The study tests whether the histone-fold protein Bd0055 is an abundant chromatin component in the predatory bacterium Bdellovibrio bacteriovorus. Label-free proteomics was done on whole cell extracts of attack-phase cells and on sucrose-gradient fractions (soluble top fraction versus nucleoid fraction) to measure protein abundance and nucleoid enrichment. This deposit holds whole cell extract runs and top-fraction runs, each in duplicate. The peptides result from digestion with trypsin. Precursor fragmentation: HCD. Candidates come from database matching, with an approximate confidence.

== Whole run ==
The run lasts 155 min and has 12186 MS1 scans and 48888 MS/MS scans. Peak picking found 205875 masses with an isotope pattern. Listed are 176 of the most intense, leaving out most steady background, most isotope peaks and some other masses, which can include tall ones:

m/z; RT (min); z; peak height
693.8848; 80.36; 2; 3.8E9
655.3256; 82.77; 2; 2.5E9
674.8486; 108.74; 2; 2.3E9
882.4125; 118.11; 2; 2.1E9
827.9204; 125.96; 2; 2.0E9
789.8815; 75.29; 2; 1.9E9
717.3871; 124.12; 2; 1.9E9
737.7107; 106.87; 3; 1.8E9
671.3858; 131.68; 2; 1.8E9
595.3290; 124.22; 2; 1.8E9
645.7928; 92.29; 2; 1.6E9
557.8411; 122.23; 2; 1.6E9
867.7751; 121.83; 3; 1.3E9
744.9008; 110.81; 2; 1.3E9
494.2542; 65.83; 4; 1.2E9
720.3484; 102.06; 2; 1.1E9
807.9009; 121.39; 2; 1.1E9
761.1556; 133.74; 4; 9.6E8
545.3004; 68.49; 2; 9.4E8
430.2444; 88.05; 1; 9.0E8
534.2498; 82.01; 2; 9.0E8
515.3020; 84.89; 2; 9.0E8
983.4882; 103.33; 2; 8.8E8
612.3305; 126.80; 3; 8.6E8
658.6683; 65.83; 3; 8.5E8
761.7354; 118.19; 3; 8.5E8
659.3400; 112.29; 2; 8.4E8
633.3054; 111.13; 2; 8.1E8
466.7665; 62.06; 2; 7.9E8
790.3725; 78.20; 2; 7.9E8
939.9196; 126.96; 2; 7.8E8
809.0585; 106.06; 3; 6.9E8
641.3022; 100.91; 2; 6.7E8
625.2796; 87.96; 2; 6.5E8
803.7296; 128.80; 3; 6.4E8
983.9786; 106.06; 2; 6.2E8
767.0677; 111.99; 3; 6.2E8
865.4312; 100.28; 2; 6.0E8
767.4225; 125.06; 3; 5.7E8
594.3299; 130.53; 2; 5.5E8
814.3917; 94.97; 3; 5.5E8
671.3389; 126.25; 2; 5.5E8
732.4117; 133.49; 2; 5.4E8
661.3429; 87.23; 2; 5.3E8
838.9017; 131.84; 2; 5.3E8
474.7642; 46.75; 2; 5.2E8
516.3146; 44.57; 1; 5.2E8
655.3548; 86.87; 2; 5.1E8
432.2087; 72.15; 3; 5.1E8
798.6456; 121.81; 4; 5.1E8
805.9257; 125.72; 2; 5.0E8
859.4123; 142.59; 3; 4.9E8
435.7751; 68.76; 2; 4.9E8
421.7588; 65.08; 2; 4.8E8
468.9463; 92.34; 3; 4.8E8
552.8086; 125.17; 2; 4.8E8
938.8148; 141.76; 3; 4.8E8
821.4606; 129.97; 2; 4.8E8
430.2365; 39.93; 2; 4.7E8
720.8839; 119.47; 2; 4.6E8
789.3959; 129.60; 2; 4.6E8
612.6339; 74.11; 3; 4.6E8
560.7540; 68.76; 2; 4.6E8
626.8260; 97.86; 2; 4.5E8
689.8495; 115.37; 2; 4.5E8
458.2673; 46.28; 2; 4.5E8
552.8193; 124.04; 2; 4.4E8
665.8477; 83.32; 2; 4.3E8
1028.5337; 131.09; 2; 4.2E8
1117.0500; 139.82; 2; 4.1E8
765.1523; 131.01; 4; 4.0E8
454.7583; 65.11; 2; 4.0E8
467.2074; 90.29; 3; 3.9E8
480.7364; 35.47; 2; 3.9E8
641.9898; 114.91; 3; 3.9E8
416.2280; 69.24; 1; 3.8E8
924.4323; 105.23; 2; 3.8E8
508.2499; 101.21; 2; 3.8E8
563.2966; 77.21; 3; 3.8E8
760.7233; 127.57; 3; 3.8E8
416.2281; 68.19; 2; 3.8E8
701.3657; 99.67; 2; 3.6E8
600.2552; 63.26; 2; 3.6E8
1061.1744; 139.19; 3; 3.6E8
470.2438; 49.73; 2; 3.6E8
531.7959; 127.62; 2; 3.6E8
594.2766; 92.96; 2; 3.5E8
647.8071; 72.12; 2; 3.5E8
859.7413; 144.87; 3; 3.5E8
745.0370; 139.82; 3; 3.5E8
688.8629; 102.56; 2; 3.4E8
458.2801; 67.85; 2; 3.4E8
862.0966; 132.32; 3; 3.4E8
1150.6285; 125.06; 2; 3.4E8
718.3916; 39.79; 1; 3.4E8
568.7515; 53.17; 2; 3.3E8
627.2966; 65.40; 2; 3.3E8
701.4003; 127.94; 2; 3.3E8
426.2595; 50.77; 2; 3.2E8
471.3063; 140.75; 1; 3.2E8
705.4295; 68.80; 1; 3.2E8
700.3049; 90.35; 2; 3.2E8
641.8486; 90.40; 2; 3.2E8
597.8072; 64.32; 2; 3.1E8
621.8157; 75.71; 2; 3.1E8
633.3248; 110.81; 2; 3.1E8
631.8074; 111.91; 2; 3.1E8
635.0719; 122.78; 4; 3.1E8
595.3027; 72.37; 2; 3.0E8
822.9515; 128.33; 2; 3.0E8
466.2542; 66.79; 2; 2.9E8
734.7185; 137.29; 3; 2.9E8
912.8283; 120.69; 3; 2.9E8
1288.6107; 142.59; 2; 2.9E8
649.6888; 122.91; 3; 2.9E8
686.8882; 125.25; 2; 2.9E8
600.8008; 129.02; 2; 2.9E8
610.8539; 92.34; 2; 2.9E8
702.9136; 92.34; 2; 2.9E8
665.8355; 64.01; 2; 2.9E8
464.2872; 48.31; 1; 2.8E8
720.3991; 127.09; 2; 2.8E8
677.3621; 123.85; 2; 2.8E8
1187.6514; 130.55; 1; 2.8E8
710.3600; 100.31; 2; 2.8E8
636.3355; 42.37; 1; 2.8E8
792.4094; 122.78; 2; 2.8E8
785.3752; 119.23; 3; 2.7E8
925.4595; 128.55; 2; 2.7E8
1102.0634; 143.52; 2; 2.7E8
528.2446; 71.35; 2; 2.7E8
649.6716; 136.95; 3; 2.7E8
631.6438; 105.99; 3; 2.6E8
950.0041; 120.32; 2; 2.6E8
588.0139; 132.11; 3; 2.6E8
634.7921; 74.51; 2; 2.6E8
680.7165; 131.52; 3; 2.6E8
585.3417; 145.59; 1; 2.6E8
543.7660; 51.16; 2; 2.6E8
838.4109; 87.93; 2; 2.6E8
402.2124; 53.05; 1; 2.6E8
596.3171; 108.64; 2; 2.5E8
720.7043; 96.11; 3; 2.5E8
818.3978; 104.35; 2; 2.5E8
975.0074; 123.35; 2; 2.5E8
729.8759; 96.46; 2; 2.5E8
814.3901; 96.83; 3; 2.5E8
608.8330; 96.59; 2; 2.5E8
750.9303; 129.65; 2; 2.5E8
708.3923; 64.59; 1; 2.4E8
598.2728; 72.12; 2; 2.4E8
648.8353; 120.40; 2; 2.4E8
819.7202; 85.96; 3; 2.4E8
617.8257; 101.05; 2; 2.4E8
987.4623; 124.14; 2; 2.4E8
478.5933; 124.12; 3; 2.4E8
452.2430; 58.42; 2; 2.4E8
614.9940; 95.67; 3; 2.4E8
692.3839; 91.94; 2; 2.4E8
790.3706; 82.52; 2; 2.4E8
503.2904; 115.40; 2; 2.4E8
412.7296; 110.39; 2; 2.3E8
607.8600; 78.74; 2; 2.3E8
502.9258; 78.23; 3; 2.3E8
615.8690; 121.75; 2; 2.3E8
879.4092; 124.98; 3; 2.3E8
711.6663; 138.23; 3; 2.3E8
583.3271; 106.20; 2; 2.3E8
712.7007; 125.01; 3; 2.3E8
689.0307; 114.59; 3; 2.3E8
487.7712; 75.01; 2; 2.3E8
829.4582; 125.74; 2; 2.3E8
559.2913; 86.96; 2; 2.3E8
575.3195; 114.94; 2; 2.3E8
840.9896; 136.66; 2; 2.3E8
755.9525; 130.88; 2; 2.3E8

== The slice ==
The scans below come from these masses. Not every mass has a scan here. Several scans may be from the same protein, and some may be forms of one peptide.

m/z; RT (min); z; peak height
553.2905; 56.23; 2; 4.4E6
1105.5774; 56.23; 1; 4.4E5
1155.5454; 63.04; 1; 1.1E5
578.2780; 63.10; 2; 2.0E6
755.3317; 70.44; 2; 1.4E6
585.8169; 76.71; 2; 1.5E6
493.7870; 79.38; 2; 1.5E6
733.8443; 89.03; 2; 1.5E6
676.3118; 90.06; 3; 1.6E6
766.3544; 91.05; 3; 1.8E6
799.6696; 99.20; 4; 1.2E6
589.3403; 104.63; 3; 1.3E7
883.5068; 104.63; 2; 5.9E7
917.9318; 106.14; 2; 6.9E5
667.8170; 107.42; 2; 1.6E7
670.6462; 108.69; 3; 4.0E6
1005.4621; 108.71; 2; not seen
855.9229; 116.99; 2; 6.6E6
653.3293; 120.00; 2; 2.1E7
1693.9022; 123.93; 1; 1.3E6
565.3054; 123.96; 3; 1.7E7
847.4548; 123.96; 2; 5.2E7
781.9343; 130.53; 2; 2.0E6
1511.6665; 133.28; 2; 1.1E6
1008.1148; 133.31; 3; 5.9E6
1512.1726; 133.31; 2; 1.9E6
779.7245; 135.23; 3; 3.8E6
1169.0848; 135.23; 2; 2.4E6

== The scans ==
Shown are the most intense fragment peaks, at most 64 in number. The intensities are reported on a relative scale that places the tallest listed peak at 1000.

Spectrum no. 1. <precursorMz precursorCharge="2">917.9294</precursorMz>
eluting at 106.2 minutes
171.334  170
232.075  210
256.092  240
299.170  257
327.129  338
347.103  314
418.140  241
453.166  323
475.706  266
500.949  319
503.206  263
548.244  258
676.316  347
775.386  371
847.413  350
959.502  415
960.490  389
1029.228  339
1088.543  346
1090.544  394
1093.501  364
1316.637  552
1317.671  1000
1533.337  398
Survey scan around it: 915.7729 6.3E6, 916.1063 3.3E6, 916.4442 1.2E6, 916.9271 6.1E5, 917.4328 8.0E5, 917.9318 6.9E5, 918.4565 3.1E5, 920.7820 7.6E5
Assignments: y_12 = 1316.637; y_9 = 959.502; y_7 = 775.386; y_6 = 676.316; y_10 = 1088.543; b_3 = 347.103; y_5 = 548.244; b_4 = 418.140
Peptide call: GEC(+57.02)AVDLELAVQC(+57.02)GSPK isolated at M+2
How sure: 0.99
Protein: Uncharacterized protein (Bd2587, Q6MK27)

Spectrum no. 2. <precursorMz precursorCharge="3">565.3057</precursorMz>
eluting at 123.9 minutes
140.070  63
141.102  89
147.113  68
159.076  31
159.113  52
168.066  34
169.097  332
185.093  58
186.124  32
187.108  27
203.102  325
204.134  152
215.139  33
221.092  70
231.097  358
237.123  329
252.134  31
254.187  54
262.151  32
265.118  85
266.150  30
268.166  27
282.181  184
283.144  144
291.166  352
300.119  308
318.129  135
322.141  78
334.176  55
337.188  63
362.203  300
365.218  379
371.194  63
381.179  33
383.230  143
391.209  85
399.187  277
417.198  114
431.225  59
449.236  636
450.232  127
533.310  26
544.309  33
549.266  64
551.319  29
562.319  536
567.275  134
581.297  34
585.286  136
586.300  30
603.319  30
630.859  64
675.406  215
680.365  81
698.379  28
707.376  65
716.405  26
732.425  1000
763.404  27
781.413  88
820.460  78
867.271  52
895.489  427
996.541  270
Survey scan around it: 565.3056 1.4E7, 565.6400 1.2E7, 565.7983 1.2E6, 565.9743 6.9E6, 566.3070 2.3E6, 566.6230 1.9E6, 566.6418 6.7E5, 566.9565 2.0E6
Assignments: y_8 = 732.425; y_5 = 449.236; y_6 = 562.319; y_9 = 895.489; b_2 = 231.097; y_3 = 291.166; int(PA) = 169.097; int(TY-CO) = 237.123; a_2 = 203.102; b_3-H2O = 300.119; y_4 = 362.203; b_4-H2O = 399.187; y_10 = 996.541; y_7 = 675.406; int(PAI) = 282.181; y_2 = 204.134; int(PAIT) = 383.230; b_6 = 585.286; b_3 = 318.129; b_6-H2O = 567.275; b_4 = 417.198; int(PA-CO) = 141.102; b_8-H2O = 781.413; int(TY) = 265.118; b_7-H2O = 680.365; int(TYG) = 322.141; int(YG) = 221.092; y_1 = 147.113; y_5-H2O = 431.225; int(YGL) = 334.176; int(IT) = 215.139; y_6-H2O = 544.309; y_2-H2O = 186.124; int(SA) = 159.076; b_7 = 698.379; int(VPA) = 268.166; y_2-NH3 = 187.108
Peptide call: TESVPAITYGLLSASGK
How sure: 0.99
Protein: Uncharacterized protein (Bd2587, Q6MK27)

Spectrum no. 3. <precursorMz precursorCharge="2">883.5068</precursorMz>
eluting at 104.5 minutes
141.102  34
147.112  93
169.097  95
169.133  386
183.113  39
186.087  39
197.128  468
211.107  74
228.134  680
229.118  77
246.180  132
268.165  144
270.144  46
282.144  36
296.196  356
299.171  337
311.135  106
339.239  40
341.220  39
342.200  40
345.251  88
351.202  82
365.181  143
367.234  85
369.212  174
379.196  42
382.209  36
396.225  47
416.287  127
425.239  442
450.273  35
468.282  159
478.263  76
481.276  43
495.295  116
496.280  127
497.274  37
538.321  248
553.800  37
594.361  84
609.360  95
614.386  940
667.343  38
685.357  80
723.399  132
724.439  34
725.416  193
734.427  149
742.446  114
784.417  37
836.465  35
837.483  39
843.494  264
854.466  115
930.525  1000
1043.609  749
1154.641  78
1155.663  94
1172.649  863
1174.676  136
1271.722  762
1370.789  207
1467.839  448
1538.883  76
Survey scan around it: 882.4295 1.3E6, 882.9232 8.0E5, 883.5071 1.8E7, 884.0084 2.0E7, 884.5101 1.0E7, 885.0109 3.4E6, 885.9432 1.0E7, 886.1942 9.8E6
Assignments: y_9 = 930.525; y_6 = 614.386; y_11 = 1172.649; y_12 = 1271.722; y_10 = 1043.609; b_2 = 228.134; int(PV) = 197.128; y_14 = 1467.839; int(PVVE) = 425.239; int(PV-CO) = 169.133; int(PVV) = 296.196; b_3 = 299.171; y_8 = 843.494; int(PVVEI) = 538.321; y_13 = 1370.789; y_7-NH3 = 725.416; int(PTAV) = 369.212; int(PTAVV) = 468.282; y_14^2+ = 734.427; int(APV) = 268.165; y_2 = 246.180; b_7 = 723.399; y_4 = 416.287; b_5 = 495.295; y_7 = 742.446; int(AP) = 169.097; y_1 = 147.112; y_3 = 345.251; int(APVV) = 367.234; b_6 = 594.361; y_11-H2O = 1154.641; int(VE) = 229.118; b_5-NH3 = 478.263; y_15 = 1538.883; b_2-NH3 = 211.107; b_4 = 396.225; int(PTA) = 270.144; b_4-NH3 = 379.196; int(VEI) = 342.200; int(NA) = 186.087; int(NAPV) = 382.209; b_3-NH3 = 282.144; y_7-H2O = 724.439; int(AP-CO) = 141.102
Peptide call: INAPVVEISTQPTAVVK
How sure: 0.99
Protein: Uncharacterized protein (Bd2587, Q6MK27)

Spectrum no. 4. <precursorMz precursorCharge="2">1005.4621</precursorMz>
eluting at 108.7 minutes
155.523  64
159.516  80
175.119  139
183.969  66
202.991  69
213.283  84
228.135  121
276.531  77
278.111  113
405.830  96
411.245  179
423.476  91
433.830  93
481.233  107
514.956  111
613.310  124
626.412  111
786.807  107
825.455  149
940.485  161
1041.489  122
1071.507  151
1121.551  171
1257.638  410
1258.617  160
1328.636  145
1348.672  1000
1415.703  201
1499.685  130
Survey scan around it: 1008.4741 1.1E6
Assignments: y_11 = 1257.638; y_13 = 1415.703; y_3 = 411.245; y_8 = 940.485; y_9 = 1071.507; y_7 = 825.455; y_12 = 1328.636; y_1 = 175.119; y_5 = 613.310
Peptide call: SEYNTSASVMDVLSDHVR
How sure: 0.99
Protein: Transcription factor CBF/NF-Y/archaeal histone domain-containing protein (Bd3044, Q6MIV3)

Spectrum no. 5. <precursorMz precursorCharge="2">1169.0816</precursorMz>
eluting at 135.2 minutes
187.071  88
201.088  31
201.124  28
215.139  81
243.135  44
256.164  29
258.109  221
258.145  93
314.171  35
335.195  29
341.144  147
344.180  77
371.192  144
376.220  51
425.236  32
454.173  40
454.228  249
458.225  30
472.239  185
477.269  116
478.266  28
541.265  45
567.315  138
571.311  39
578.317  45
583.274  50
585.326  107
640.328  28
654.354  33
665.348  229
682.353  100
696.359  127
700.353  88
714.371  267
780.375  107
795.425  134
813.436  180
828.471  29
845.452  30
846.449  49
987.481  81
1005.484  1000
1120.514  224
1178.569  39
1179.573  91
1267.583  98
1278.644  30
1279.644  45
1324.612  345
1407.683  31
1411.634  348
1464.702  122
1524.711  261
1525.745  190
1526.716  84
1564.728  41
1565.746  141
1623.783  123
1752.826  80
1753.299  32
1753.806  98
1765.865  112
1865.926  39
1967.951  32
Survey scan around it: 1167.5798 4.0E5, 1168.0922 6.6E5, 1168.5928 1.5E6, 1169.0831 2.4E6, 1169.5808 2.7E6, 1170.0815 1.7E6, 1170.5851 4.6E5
Assignments: y_9 = 1005.484; y_13 = 1411.634; y_12 = 1324.612; b_7 = 714.371; y_14 = 1524.711; b_5-H2O = 454.228; y_6 = 665.348; y_10 = 1120.514; b_3 = 258.109; b_5 = 472.239; b_8 = 813.436; int(DPQ) = 341.144; b_4 = 371.192; b_6-H2O = 567.315; b_8-H2O = 795.425; b_7-H2O = 696.359; y_15 = 1623.783; y_4 = 477.269; y_7 = 780.375; b_6 = 585.326; y_11 = 1267.583; y_2-NH3 = 258.145; b_2 = 187.071; int(LT) = 215.139; y_9-H2O = 987.481; y_16 = 1752.826; int(TLE) = 344.180; y_3 = 376.220; y_5 = 578.317; int(LE) = 243.135; y_17 = 1865.926; int(AAL) = 256.164; int(IS) = 201.124
Peptide call: DAALTLEVISGFDPQDSTTTQK
How sure: 0.99
Protein: Glutamyl-tRNA(Gln) amidotransferase subunit A (gatA, Q6MRL7)

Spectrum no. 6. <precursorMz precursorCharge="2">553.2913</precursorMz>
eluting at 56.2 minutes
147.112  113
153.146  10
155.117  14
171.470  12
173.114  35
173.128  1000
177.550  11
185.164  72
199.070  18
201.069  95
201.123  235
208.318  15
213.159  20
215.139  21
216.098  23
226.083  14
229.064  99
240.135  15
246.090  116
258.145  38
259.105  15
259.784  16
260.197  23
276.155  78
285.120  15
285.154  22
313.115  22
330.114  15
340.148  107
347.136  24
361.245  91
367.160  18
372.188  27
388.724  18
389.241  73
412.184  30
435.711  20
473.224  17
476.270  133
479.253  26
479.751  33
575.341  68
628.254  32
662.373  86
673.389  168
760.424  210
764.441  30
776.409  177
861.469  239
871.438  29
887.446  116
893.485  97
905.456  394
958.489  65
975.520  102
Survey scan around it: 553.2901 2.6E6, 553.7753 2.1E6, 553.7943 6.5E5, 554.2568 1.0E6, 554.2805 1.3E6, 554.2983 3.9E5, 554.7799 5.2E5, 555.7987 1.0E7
Assignments: a_2 = 173.128; y_8 = 905.456; b_2 = 201.123; y_7 = 776.409; y_4 = 476.270; y_8-H2O = 887.446; y_1 = 147.112; y_3 = 361.245; y_6 = 662.373; y_5 = 575.341; y_2 = 260.197; int(TL) = 215.139
Peptide call: TVENSVDTLK
How sure: 0.99
Protein: Glutamyl-tRNA(Gln) amidotransferase subunit A (gatA, Q6MRL7)

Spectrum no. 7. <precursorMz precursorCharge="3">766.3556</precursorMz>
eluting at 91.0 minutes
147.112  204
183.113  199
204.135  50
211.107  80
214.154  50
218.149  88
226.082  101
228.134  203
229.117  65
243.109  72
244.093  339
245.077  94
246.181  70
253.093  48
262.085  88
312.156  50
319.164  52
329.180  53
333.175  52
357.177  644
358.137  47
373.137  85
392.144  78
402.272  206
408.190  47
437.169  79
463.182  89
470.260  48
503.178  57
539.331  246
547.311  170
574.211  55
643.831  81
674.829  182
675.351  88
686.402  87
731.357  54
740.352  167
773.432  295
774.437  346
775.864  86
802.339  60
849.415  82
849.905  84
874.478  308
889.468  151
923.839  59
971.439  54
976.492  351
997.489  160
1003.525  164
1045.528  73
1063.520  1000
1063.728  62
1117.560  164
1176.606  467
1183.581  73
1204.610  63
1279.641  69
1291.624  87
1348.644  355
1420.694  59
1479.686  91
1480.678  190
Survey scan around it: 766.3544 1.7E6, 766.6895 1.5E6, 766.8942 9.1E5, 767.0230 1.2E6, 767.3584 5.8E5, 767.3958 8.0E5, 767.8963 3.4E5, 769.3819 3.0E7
Assignments: y_13 = 1348.644; y_8 = 874.478; y_7 = 773.432; y_5 = 539.331; y_4 = 402.272; y_1 = 147.112; b_2 = 228.134; y_13^2+ = 674.829; y_14^2+ = 740.352; y_10 = 1117.560; y_9 = 1003.525; y_14 = 1479.686; int(DEFA) = 463.182; y_12 = 1291.624; y_6 = 686.402; y_15^2+ = 775.864; int(QDE) = 373.137; y_16^2+ = 849.415; b_2-NH3 = 211.107; int(DEF) = 392.144; y_2 = 246.181; y_11 = 1204.610; y_18^2+ = 971.439; y_14-H2O^2+ = 731.357; int(NQD) = 358.137
Peptide call: LNQDEFAMGSSNETSFHGVVK
How sure: 0.99
Protein: Glutamyl-tRNA(Gln) amidotransferase subunit A (gatA, Q6MRL7)

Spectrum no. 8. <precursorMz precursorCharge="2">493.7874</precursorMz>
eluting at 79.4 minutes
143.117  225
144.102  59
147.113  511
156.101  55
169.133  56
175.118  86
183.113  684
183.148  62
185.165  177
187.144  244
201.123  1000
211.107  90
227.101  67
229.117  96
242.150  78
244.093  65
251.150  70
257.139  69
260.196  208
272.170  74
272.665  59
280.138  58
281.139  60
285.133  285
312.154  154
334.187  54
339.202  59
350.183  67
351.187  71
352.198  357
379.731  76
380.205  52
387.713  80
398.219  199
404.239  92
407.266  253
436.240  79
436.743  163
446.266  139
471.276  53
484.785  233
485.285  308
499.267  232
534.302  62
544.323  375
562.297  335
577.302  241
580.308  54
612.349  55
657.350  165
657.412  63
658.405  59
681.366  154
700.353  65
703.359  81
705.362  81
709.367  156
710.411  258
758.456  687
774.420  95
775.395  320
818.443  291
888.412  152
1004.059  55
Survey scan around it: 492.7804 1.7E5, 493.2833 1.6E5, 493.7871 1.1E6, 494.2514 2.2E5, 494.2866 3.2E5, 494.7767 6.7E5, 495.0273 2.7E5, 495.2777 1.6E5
Assignments: a_2 = 201.123; y_6 = 758.456; y_1 = 147.113; y_4 = 544.323; int(TLH) = 352.198; b_5-H2O = 562.297; y_3 = 407.266; parent-H2O^2+ = 484.785; int(TLHF) = 499.267; y_2 = 260.196; int(LHF) = 398.219; b_6-H2O = 709.367; b_3-H2O = 312.154; b_2 = 229.117; b_2-H2O = 211.107; y_6^2+ = 379.731; y_5 = 657.412; y_4^2+ = 272.665; b_5 = 580.308; int(TLH-H2O) = 334.187
Peptide call: EVTLHFLK
How sure: 0.99
Protein: Glutamyl-tRNA(Gln) amidotransferase subunit A (gatA, Q6MRL7)

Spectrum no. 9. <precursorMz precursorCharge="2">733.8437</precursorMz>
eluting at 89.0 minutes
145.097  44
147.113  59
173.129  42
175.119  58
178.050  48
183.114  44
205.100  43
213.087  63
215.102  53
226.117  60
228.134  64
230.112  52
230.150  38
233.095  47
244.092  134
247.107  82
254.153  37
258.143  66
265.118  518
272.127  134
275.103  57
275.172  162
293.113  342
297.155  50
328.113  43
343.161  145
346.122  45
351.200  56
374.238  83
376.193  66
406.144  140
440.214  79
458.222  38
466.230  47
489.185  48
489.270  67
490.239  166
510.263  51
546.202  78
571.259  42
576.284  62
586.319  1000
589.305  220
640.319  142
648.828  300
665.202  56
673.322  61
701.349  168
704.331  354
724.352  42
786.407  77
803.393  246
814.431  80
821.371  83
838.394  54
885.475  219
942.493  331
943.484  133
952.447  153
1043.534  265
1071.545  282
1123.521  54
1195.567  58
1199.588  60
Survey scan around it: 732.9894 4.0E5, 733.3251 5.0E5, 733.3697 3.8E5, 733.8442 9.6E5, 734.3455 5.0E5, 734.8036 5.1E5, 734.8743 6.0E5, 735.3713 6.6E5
Assignments: y_5 = 586.319; a_2 = 265.118; b_2 = 293.113; y_9 = 942.493; y_10 = 1043.534; y_8 = 885.475; y_6 = 701.349; y_2 = 275.172; int(DVQ) = 343.161; b_3-H2O = 406.144; y_3 = 374.238; y_7 = 814.431; int(PDVQ) = 440.214; y_4 = 489.270; y_2-NH3 = 258.143; int(VQ) = 228.134; int(DP) = 213.087; y_1 = 147.113; b_2-H2O = 275.103; int(DV) = 215.102; int(TGA) = 230.112; int(MT) = 233.095; int(DPD) = 328.113; int(MT-CO) = 205.100
Peptide call: EYMTGALDPDVQK
How sure: 0.99
Protein: Glutamyl-tRNA(Gln) amidotransferase subunit A (gatA, Q6MRL7)

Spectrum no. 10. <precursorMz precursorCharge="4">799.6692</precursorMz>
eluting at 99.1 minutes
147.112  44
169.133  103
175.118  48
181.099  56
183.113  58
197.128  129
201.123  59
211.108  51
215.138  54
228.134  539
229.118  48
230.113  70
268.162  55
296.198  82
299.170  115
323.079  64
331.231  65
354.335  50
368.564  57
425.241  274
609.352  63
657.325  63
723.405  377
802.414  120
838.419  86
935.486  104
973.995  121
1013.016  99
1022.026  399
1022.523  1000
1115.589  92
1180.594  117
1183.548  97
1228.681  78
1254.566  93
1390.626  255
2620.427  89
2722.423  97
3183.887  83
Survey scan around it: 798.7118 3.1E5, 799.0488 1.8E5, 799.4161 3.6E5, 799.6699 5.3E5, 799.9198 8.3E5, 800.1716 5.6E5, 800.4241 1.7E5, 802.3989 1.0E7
Assignments: y_18^2+ = 1022.523; b_2 = 228.134; b_7 = 723.405; int(PVVE) = 425.241; y_12 = 1390.626; int(PV) = 197.128; y_17^2+ = 973.995; y_21^2+ = 1180.594; b_3 = 299.170; y_8 = 935.486; int(PV-CO) = 169.133; y_7 = 838.419; int(PVV) = 296.198; int(TQ) = 230.113; y_3 = 331.231; int(IS) = 201.123; int(IS-H2O) = 183.113; b_2-NH3 = 211.108; int(VE) = 229.118; y_1 = 147.112
Peptide call: INAPVVEISTQPTAVVK(+58.01)HASC(+57.02)PDQYTALK
How sure: 0.35
Protein: Uncharacterized protein (Bd2587, Q6MK27), if the peptide is right

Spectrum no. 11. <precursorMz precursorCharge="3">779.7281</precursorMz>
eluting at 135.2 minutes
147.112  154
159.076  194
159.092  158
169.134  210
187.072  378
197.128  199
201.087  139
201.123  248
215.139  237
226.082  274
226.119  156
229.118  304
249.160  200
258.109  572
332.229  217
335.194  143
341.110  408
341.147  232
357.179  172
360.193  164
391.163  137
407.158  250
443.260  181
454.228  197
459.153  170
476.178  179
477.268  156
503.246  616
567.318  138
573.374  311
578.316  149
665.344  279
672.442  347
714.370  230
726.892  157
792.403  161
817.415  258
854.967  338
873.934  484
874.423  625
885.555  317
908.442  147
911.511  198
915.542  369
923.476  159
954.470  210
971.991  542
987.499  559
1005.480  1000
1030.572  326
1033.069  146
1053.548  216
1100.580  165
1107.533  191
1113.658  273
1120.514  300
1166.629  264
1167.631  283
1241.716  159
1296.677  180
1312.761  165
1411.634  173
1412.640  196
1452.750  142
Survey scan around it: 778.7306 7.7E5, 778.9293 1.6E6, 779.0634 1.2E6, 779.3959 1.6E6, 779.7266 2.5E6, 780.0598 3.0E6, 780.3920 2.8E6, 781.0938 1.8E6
The same neutral mass as scan 5, in a different charge state and at about the same time. Shared peaks include scan 5's b_3, b_7, y_4, y_5, y_6, y_9, y_10 and y_13.
Assignments: y_9 = 1005.480; y_9^2+ = 503.246; b_3 = 258.109; b_2 = 187.072; y_10 = 1120.514; y_6 = 665.344; int(SGFD) = 407.158; int(DPQ) = 341.147; b_7 = 714.370; b_5-H2O = 454.228; y_13 13C = 1412.640; a_2 = 159.076; y_13 = 1411.634; y_4 = 477.268; y_1 = 147.112; y_5 = 578.316; y_8 = 908.442; b_6-H2O = 567.318
Peptide call: DAALTLEVISGFDPQDSTTTQK
How sure: 0.90
Protein: Glutamyl-tRNA(Gln) amidotransferase subunit A (gatA, Q6MRL7)

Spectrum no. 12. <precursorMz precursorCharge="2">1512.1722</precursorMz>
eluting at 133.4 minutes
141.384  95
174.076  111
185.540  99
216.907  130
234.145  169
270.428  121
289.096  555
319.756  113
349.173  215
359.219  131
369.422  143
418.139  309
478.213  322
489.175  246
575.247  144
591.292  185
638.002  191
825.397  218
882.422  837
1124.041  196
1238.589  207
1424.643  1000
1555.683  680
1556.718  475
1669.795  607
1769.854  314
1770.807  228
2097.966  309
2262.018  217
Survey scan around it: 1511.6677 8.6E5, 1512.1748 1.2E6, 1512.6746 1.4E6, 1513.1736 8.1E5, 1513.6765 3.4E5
Assignments: y_13 = 1424.643; y_8 = 882.422; y_14 = 1555.683; b_2 = 289.096; y_4 = 478.213; y_19 = 2097.966; b_3 = 418.139; b_4 = 489.175; y_7 = 825.397; y_3 = 349.173; y_11 = 1238.589; y_5 = 591.292; y_2 = 234.145
Peptide call: C(+57.02)QEAATTYAQETLMGENELGSFLEDSK isolated at M+1
How sure: 0.99
Protein: Uncharacterized protein (Bd2587, Q6MK27)

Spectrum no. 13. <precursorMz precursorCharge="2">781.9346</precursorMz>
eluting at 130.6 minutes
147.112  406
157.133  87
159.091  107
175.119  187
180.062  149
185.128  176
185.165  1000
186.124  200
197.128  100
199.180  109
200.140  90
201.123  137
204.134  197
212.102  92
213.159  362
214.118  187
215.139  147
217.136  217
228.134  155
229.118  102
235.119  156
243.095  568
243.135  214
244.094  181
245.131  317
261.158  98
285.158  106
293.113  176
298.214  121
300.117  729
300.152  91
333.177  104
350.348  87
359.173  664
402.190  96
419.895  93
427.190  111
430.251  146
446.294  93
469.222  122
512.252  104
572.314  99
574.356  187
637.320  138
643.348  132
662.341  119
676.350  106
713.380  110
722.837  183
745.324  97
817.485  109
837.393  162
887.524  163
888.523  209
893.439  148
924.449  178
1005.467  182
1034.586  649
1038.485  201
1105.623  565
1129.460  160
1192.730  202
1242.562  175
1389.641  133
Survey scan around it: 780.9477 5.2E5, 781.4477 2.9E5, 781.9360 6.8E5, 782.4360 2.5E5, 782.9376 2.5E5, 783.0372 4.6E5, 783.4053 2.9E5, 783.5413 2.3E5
Assignments: b_3 = 359.173; y_10 = 1034.586; y_11 = 1105.623; y_1 = 147.112; b_2 = 245.131; a_2 = 217.136; y_6 = 574.356; y_9 = 887.524; b_6 = 676.350; int(NVA) = 285.158; b_5-NH3 = 512.252; y_4 = 446.294
Peptide call: MLNVAFALEGASLVK
How sure: 0.98
Protein: Glutamyl-tRNA(Gln) amidotransferase subunit A (gatA, Q6MRL7)

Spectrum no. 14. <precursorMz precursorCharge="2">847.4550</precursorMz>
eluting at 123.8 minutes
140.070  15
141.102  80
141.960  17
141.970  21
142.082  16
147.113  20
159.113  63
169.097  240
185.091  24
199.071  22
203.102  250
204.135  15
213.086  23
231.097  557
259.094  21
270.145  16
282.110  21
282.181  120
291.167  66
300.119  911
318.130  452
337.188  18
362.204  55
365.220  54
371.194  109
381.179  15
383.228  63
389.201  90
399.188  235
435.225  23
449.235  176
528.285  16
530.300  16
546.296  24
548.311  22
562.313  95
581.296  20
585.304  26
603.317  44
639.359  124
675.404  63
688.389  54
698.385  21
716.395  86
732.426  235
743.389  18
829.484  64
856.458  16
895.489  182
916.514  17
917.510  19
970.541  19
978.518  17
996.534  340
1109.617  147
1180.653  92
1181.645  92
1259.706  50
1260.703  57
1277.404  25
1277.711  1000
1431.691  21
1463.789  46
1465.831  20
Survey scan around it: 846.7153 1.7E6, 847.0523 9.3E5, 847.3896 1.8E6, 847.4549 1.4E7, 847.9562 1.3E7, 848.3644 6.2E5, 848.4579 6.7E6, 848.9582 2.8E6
Same neutral mass as scan 2, in a different charge state and at about the same time. Shared peaks include scan 2's y_2, y_3, y_4, y_5, y_7, y_8, y_9 and y_10.
Assignments: y_13 = 1277.711; b_3-H2O = 300.119; b_2 = 231.097; b_3 = 318.130; y_10 = 996.534; a_2 = 203.102; int(PA) = 169.097; b_4-H2O = 399.188; y_8 = 732.426; y_9 = 895.489; y_5 = 449.235; y_11 = 1109.617; y_13^2+ = 639.359; int(PAI) = 282.181; y_12 = 1180.653; int(PA-CO) = 141.102; y_3 = 291.167; y_7 = 675.404; int(PAIT) = 383.228; y_13-H2O 13C = 1260.703; y_4 = 362.204; y_13-H2O = 1259.706; int(PAITYG) = 603.317; int(PAITY) = 546.296; int(ITYG) = 435.225; b_2-H2O = 213.086; y_1 = 147.113; y_10-H2O = 978.518; y_2 = 204.135
Peptide call: TESVPAITYGLLSASGK
How sure: 0.99
Protein: Uncharacterized protein (Bd2587, Q6MK27)

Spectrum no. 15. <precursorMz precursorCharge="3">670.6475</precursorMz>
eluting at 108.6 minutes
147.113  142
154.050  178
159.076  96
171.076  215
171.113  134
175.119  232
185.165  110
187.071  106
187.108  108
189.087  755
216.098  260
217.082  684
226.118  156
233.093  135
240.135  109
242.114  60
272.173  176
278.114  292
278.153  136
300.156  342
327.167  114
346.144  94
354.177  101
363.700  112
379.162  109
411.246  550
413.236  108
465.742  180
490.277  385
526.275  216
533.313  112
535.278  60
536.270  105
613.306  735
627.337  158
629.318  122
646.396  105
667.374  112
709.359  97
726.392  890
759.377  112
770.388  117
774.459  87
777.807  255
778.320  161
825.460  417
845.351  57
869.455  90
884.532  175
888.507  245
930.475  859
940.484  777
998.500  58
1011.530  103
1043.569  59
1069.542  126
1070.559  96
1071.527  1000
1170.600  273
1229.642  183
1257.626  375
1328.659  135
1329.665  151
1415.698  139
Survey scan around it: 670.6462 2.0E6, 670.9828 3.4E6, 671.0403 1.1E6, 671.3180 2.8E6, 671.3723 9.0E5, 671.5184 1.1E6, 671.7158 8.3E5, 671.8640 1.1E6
Same neutral mass as scan 4, in a different charge state and at about the same time. Shared peaks include that scan's y_3, y_5, y_7, y_8, y_9, y_11, y_12 and y_13.
Assignments: y_9 = 1071.527; y_6 = 726.392; y_8 = 940.484; a_2 = 189.087; y_5 = 613.306; b_2 = 217.082; y_3 = 411.246; y_7 = 825.460; y_11 = 1257.626; int(YN) = 278.114; y_10 = 1170.600; int(NT) = 216.098; y_1 = 175.119; y_4 = 526.275; y_12 13C = 1329.665; y_13 = 1415.698; y_12 = 1328.659; y_11^2+ = 629.318; y_6^2+ = 363.700; int(YNT) = 379.162; int(SV) = 187.108; y_7^2+ = 413.236; y_9^2+ = 536.270; y_6-NH3 = 709.359; int(SA) = 159.076; int(VMD) = 346.144
Peptide call: SEYNTSASVMDVLSDHVR
How sure: 0.99
Protein: Transcription factor CBF/NF-Y/archaeal histone domain-containing protein (Bd3044, Q6MIV3)

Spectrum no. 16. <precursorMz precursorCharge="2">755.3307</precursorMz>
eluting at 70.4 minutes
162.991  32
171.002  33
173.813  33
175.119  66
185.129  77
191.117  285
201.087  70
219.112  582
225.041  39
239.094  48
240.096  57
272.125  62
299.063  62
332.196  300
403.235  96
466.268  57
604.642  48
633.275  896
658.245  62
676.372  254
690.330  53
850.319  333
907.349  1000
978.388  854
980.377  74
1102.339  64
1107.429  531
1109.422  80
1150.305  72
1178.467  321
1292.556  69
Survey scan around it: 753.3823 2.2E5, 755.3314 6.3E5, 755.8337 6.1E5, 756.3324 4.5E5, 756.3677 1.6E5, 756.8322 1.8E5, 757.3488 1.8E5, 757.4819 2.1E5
Assignments: y_9 = 907.349; y_6 = 633.275; y_10 = 978.388; b_2 = 219.112; y_11 = 1107.429; y_8 = 850.319; y_12 = 1178.467; b_3 = 332.196; a_2 = 191.117; b_4 = 403.235; int(LA) = 185.129; int(AE) = 201.087; y_1 = 175.119; int(AEA) = 272.125
Peptide call: AFLAEAGGC(+57.02)PGGC(+57.02)SR
How sure: 0.99
Protein: Uncharacterized protein (Bd2587, Q6MK27)

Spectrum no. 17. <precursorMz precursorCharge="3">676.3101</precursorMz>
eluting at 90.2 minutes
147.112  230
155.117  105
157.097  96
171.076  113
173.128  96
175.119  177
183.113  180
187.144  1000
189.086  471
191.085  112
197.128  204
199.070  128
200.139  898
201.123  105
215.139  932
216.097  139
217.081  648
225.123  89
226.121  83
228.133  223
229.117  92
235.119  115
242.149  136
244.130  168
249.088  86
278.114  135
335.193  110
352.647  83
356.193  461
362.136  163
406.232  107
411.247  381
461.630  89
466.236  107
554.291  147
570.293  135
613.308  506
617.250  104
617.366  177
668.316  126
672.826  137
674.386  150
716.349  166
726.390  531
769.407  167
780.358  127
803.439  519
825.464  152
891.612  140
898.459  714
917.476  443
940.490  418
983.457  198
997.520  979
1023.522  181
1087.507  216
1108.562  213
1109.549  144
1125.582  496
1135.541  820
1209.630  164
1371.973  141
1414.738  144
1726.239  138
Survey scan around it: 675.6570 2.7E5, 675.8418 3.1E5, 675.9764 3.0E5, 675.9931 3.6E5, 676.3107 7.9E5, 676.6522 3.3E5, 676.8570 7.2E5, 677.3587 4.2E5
Assignments: b_2 = 217.081; y_6 = 726.390; y_5 = 613.308; a_2 = 189.086; y_8 = 940.490; y_3 = 411.247; y_9 = 1087.507; y_9-CH4SO = 1023.522; y_1 = 175.119; y_13^2+ = 716.349; y_11-CH4SO = 1209.630; b_3-H2O = 362.136; y_7 = 825.464; y_12^2+ = 672.826; b_2-H2O = 199.070
Peptide call: SEYNTSASVM(+15.99)DVLSDHVR isolated at M+1
How sure: 0.95
Protein: Transcription factor CBF/NF-Y/archaeal histone domain-containing protein (Bd3044, Q6MIV3)

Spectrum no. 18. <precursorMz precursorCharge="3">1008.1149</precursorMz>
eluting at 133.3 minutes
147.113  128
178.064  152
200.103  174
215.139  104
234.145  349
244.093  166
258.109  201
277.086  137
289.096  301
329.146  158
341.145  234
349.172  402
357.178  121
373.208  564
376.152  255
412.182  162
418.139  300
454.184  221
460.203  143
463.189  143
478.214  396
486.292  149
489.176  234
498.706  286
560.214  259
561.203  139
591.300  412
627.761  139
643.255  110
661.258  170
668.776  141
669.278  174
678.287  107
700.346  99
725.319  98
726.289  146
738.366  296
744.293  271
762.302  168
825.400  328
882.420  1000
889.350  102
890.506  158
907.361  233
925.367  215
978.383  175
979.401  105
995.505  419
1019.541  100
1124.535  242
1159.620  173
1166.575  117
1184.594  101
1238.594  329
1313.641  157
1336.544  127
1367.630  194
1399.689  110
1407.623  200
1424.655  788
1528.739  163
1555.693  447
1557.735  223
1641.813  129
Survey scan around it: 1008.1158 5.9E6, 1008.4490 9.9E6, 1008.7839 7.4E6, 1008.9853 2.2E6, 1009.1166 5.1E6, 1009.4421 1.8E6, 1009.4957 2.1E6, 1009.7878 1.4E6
Assignments: y_8 = 882.420; y_13 = 1424.655; y_14 = 1555.693; y_9 = 995.505; y_5 = 591.300; y_3 = 349.172; y_4 = 478.214; y_2 = 234.145; y_11 = 1238.594; y_7 = 825.400; b_2 = 289.096; b_3 = 418.139; y_6 = 738.366; b_7-H2O = 744.293; b_5 = 560.214; b_4 = 489.176; b_8-H2O = 907.361; b_8 = 925.367; int(QE) = 258.109; y_13-NH3 = 1407.623; y_12 = 1367.630; int(AQ) = 200.103; b_6 = 661.258; b_7 = 762.302; int(EN) = 244.093; int(QEA) = 329.146; y_4-H2O = 460.203; y_1 = 147.113; b_12-H2O = 1336.544; int(NEL) = 357.178; b_6-H2O = 643.255; int(TL) = 215.139
Peptide call: C(+57.02)QEAATTYAQETLMGENELGSFLEDSK
How sure: 0.99
Protein: Uncharacterized protein (Bd2587, Q6MK27)

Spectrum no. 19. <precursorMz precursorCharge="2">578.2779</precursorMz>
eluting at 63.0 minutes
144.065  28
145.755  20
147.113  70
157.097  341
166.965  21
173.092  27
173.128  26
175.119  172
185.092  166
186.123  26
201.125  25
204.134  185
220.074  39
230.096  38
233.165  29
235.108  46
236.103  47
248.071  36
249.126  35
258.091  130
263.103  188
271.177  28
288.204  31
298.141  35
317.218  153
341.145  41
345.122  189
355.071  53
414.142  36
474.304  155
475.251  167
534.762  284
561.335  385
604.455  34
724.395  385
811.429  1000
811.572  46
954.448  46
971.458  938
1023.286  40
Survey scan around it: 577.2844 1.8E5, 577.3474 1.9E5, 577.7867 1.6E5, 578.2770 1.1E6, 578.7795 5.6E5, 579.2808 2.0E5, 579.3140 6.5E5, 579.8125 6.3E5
Assignments: y_7 = 811.429; y_8 = 971.458; y_6 = 724.395; y_5 = 561.335; a_2 = 157.097; y_9^2+ = 534.762; b_3 = 345.122; y_1 = 175.119; b_2 = 185.092; y_4 = 474.304; int(PC(+57.02)) = 258.091; y_8-NH3 = 954.448; int(C(+57.02)S-CO) = 220.074; int(PC(+57.02)-CO) = 230.096; int(C(+57.02)S) = 248.071; b_4-H2O = 414.142; y_2 = 288.204; y_2-NH3 = 271.177
Peptide call: SPC(+57.02)SYSSVIR
How sure: 0.99
Protein: Uncharacterized protein (Bd2587, Q6MK27)

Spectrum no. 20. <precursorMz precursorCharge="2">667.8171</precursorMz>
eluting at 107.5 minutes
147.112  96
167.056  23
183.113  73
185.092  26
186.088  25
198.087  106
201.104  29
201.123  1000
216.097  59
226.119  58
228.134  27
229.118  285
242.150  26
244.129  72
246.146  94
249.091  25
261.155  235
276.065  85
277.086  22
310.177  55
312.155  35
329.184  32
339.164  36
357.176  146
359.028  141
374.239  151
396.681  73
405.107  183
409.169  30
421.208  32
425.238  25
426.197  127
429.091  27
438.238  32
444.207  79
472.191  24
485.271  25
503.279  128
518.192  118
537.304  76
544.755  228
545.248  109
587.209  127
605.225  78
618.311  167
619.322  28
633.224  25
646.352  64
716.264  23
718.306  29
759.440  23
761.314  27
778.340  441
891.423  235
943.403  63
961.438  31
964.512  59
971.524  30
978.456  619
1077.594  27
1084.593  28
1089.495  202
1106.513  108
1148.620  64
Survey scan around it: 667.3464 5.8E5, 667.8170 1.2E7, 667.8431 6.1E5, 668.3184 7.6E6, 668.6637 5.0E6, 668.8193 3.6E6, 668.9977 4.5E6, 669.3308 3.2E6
Assignments: a_2 = 201.123; y_8 = 978.456; y_6 = 778.340; b_2 = 229.118; y_7 = 891.423; y_2 = 261.155; y_9-H2O^2+ = 544.755; y_9-NH3 = 1089.495; int(C(+57.02)DE) = 405.107; y_5 = 618.311; y_3 = 374.239; b_3 = 357.176; y_4 = 503.279; b_4-H2O = 426.197; int(LC(+57.02)DE) = 518.192; y_9-NH3^2+ = 545.248; y_9 = 1106.513; int(QS-H2O) = 198.087; y_1 = 147.112; int(C(+57.02)D) = 276.065; b_4 = 444.207; y_2-NH3 = 244.129; int(QS) = 216.097; b_3-H2O = 339.164; a_3 = 329.184; y_6-NH3 = 761.314; int(LN) = 228.134; int(LQ) = 242.150; y_4-H2O = 485.271
Peptide call: DLQSLC(+57.02)DELNK
How sure: 0.99
Protein: Uncharacterized protein (Bd2587, Q6MK27)

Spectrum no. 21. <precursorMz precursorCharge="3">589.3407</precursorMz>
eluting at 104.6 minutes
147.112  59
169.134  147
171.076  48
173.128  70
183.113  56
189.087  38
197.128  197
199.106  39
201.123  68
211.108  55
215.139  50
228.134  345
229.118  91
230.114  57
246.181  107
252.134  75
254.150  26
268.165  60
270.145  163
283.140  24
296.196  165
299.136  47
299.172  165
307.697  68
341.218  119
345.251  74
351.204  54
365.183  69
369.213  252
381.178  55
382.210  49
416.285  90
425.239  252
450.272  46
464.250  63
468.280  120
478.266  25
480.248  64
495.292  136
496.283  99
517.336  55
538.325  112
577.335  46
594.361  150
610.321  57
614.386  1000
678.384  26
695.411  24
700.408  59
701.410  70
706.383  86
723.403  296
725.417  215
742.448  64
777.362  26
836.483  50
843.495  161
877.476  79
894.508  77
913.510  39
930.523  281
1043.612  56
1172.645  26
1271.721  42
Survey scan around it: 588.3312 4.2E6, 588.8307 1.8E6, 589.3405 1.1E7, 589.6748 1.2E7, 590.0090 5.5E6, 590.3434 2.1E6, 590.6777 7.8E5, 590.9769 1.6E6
Same neutral mass as scan 3, in a different charge state and at about the same time. Shared peaks include scan 3's y_4, y_6, y_7, y_8, y_9, y_10, y_11 and y_12.
Assignments: y_6 = 614.386; b_2 = 228.134; b_7 = 723.403; y_9 = 930.523; int(PVVE) = 425.239; int(PTAV) = 369.213; y_7-NH3 = 725.417; int(PV) = 197.128; b_3 = 299.172; int(PVV) = 296.196; int(PTA) = 270.145; y_8 = 843.495; b_6 = 594.361; int(PV-CO) = 169.134; b_5 = 495.292; int(PTAVV) = 468.280; int(PVVEI) = 538.325; y_2 = 246.181; int(VE) = 229.118; y_4 = 416.285; b_7-NH3 = 706.383; int(PTA-H2O) = 252.134; y_3 = 345.251; y_3^2+ = 173.128; y_6^2+ = 307.697; int(IS) = 201.123; y_7 = 742.448; int(APV) = 268.165; y_1 = 147.112; int(TQ) = 230.114; int(IS-H2O) = 183.113; y_10 = 1043.612; y_5 = 517.336; b_2-NH3 = 211.108; b_8 = 836.483; int(NAPV) = 382.210; int(ST-H2O) = 171.076; b_6-NH3 = 577.335; y_12 = 1271.721; y_9-NH3 = 913.510; int(PT) = 199.106; int(ST) = 189.087; y_11 = 1172.645; b_5-NH3 = 478.266; int(NAP) = 283.140; a_7 = 695.411
Peptide call: INAPVVEISTQPTAVVK
How sure: 0.99
Protein: Uncharacterized protein (Bd2587, Q6MK27)

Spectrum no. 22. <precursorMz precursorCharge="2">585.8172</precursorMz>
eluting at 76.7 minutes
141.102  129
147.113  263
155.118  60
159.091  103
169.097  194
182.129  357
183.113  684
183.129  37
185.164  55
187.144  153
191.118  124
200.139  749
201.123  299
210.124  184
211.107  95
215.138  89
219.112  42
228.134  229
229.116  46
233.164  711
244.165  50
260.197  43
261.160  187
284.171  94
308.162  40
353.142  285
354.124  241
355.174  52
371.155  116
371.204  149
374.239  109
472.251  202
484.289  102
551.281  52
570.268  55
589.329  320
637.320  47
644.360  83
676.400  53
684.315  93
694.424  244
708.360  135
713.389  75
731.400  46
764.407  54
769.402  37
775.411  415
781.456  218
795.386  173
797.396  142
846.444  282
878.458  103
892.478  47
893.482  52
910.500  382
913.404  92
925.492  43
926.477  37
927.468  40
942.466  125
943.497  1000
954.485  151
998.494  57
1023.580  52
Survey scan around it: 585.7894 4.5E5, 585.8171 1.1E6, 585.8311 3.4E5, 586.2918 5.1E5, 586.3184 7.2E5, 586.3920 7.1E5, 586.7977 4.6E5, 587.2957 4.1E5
Assignments: y_8 = 943.497; a_2 = 200.139; y_6 = 775.411; y_5 = 589.329; y_7 = 846.444; y_1 = 147.113; b_2 = 228.134; y_8^2+ = 472.251; b_2-H2O = 210.124; b_7 = 797.396; y_3 = 374.239; immonium W = 159.091; y_4-H2O = 484.289; b_2-NH3 = 211.107; int(PAWSQ) = 570.268; int(PAW) = 355.174; y_2 = 260.197; y_8-H2O = 925.492; b_3-NH3 = 308.162; y_8-NH3 = 926.477; a_7 = 769.402
Peptide call: QVPAWSQNLK
How sure: 0.99
Protein: Glutamyl-tRNA(Gln) amidotransferase subunit A (gatA, Q6MRL7)

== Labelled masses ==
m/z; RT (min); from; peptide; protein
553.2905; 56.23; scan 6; TVENSVDTLK; gatA
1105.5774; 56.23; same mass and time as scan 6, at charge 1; TVENSVDTLK; gatA
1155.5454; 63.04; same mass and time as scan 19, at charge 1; SPC(+57.02)SYSSVIR; Uncharacterized protein (Q6MK27)
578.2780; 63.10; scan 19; SPC(+57.02)SYSSVIR; Uncharacterized protein (Q6MK27)
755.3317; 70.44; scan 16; AFLAEAGGC(+57.02)PGGC(+57.02)SR; Uncharacterized protein (Q6MK27)
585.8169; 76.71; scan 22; QVPAWSQNLK; gatA
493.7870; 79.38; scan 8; EVTLHFLK; gatA
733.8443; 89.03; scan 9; EYMTGALDPDVQK; gatA
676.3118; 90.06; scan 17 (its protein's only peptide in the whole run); SEYNTSASVM(+15.99)DVLSDHVR isolated at M+1; Transcription factor CBF/NF-Y/archaeal histone domain-containing protein (Q6MIV3) (rests on one peptide)
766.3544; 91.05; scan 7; LNQDEFAMGSSNETSFHGVVK; gatA
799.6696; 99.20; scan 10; INAPVVEISTQPTAVVK(+58.01)HASC(+57.02)PDQYTALK (only a guess); Uncharacterized protein (Q6MK27), if the peptide is right
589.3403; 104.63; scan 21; INAPVVEISTQPTAVVK; Uncharacterized protein (Q6MK27)
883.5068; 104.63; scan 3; INAPVVEISTQPTAVVK; Uncharacterized protein (Q6MK27)
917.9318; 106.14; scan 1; GEC(+57.02)AVDLELAVQC(+57.02)GSPK isolated at M+2; Uncharacterized protein (Q6MK27)
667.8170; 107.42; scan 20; DLQSLC(+57.02)DELNK; Uncharacterized protein (Q6MK27)
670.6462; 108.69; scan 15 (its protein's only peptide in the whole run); SEYNTSASVMDVLSDHVR; Transcription factor CBF/NF-Y/archaeal histone domain-containing protein (Q6MIV3) (rests on one peptide)
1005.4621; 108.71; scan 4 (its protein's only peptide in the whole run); SEYNTSASVMDVLSDHVR; Transcription factor CBF/NF-Y/archaeal histone domain-containing protein (Q6MIV3) (rests on one peptide)
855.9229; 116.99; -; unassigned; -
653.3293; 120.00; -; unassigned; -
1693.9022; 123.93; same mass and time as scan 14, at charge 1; TESVPAITYGLLSASGK; Uncharacterized protein (Q6MK27)
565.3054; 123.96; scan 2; TESVPAITYGLLSASGK; Uncharacterized protein (Q6MK27)
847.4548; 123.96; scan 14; TESVPAITYGLLSASGK; Uncharacterized protein (Q6MK27)
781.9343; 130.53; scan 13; MLNVAFALEGASLVK; gatA
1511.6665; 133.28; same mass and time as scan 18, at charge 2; C(+57.02)QEAATTYAQETLMGENELGSFLEDSK; Uncharacterized protein (Q6MK27)
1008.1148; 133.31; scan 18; C(+57.02)QEAATTYAQETLMGENELGSFLEDSK; Uncharacterized protein (Q6MK27)
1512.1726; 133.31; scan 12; C(+57.02)QEAATTYAQETLMGENELGSFLEDSK isolated at M+1; Uncharacterized protein (Q6MK27)
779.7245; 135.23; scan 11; DAALTLEVISGFDPQDSTTTQK; gatA
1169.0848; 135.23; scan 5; DAALTLEVISGFDPQDSTTTQK; gatA

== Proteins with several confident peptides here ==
- Scans 1, 2, 3, 12, 14, 16, 18, 19, 20 and 21: 7 peptides of Uncharacterized protein (Bd2587, Q6MK27). These scans cover residues 31-41, 55-71, 85-116, 159-185, 188-197 and 206-222 of its 243 residues. Scan 10 may belong here too.
- Scans 5, 6, 7, 8, 9, 11, 13 and 22: 7 peptides of Glutamyl-tRNA(Gln) amidotransferase subunit A (gatA, Q6MRL7). These scans cover residues 24-31, 121-141, 221-252, 265-287 and 469-483 of its 490 residues.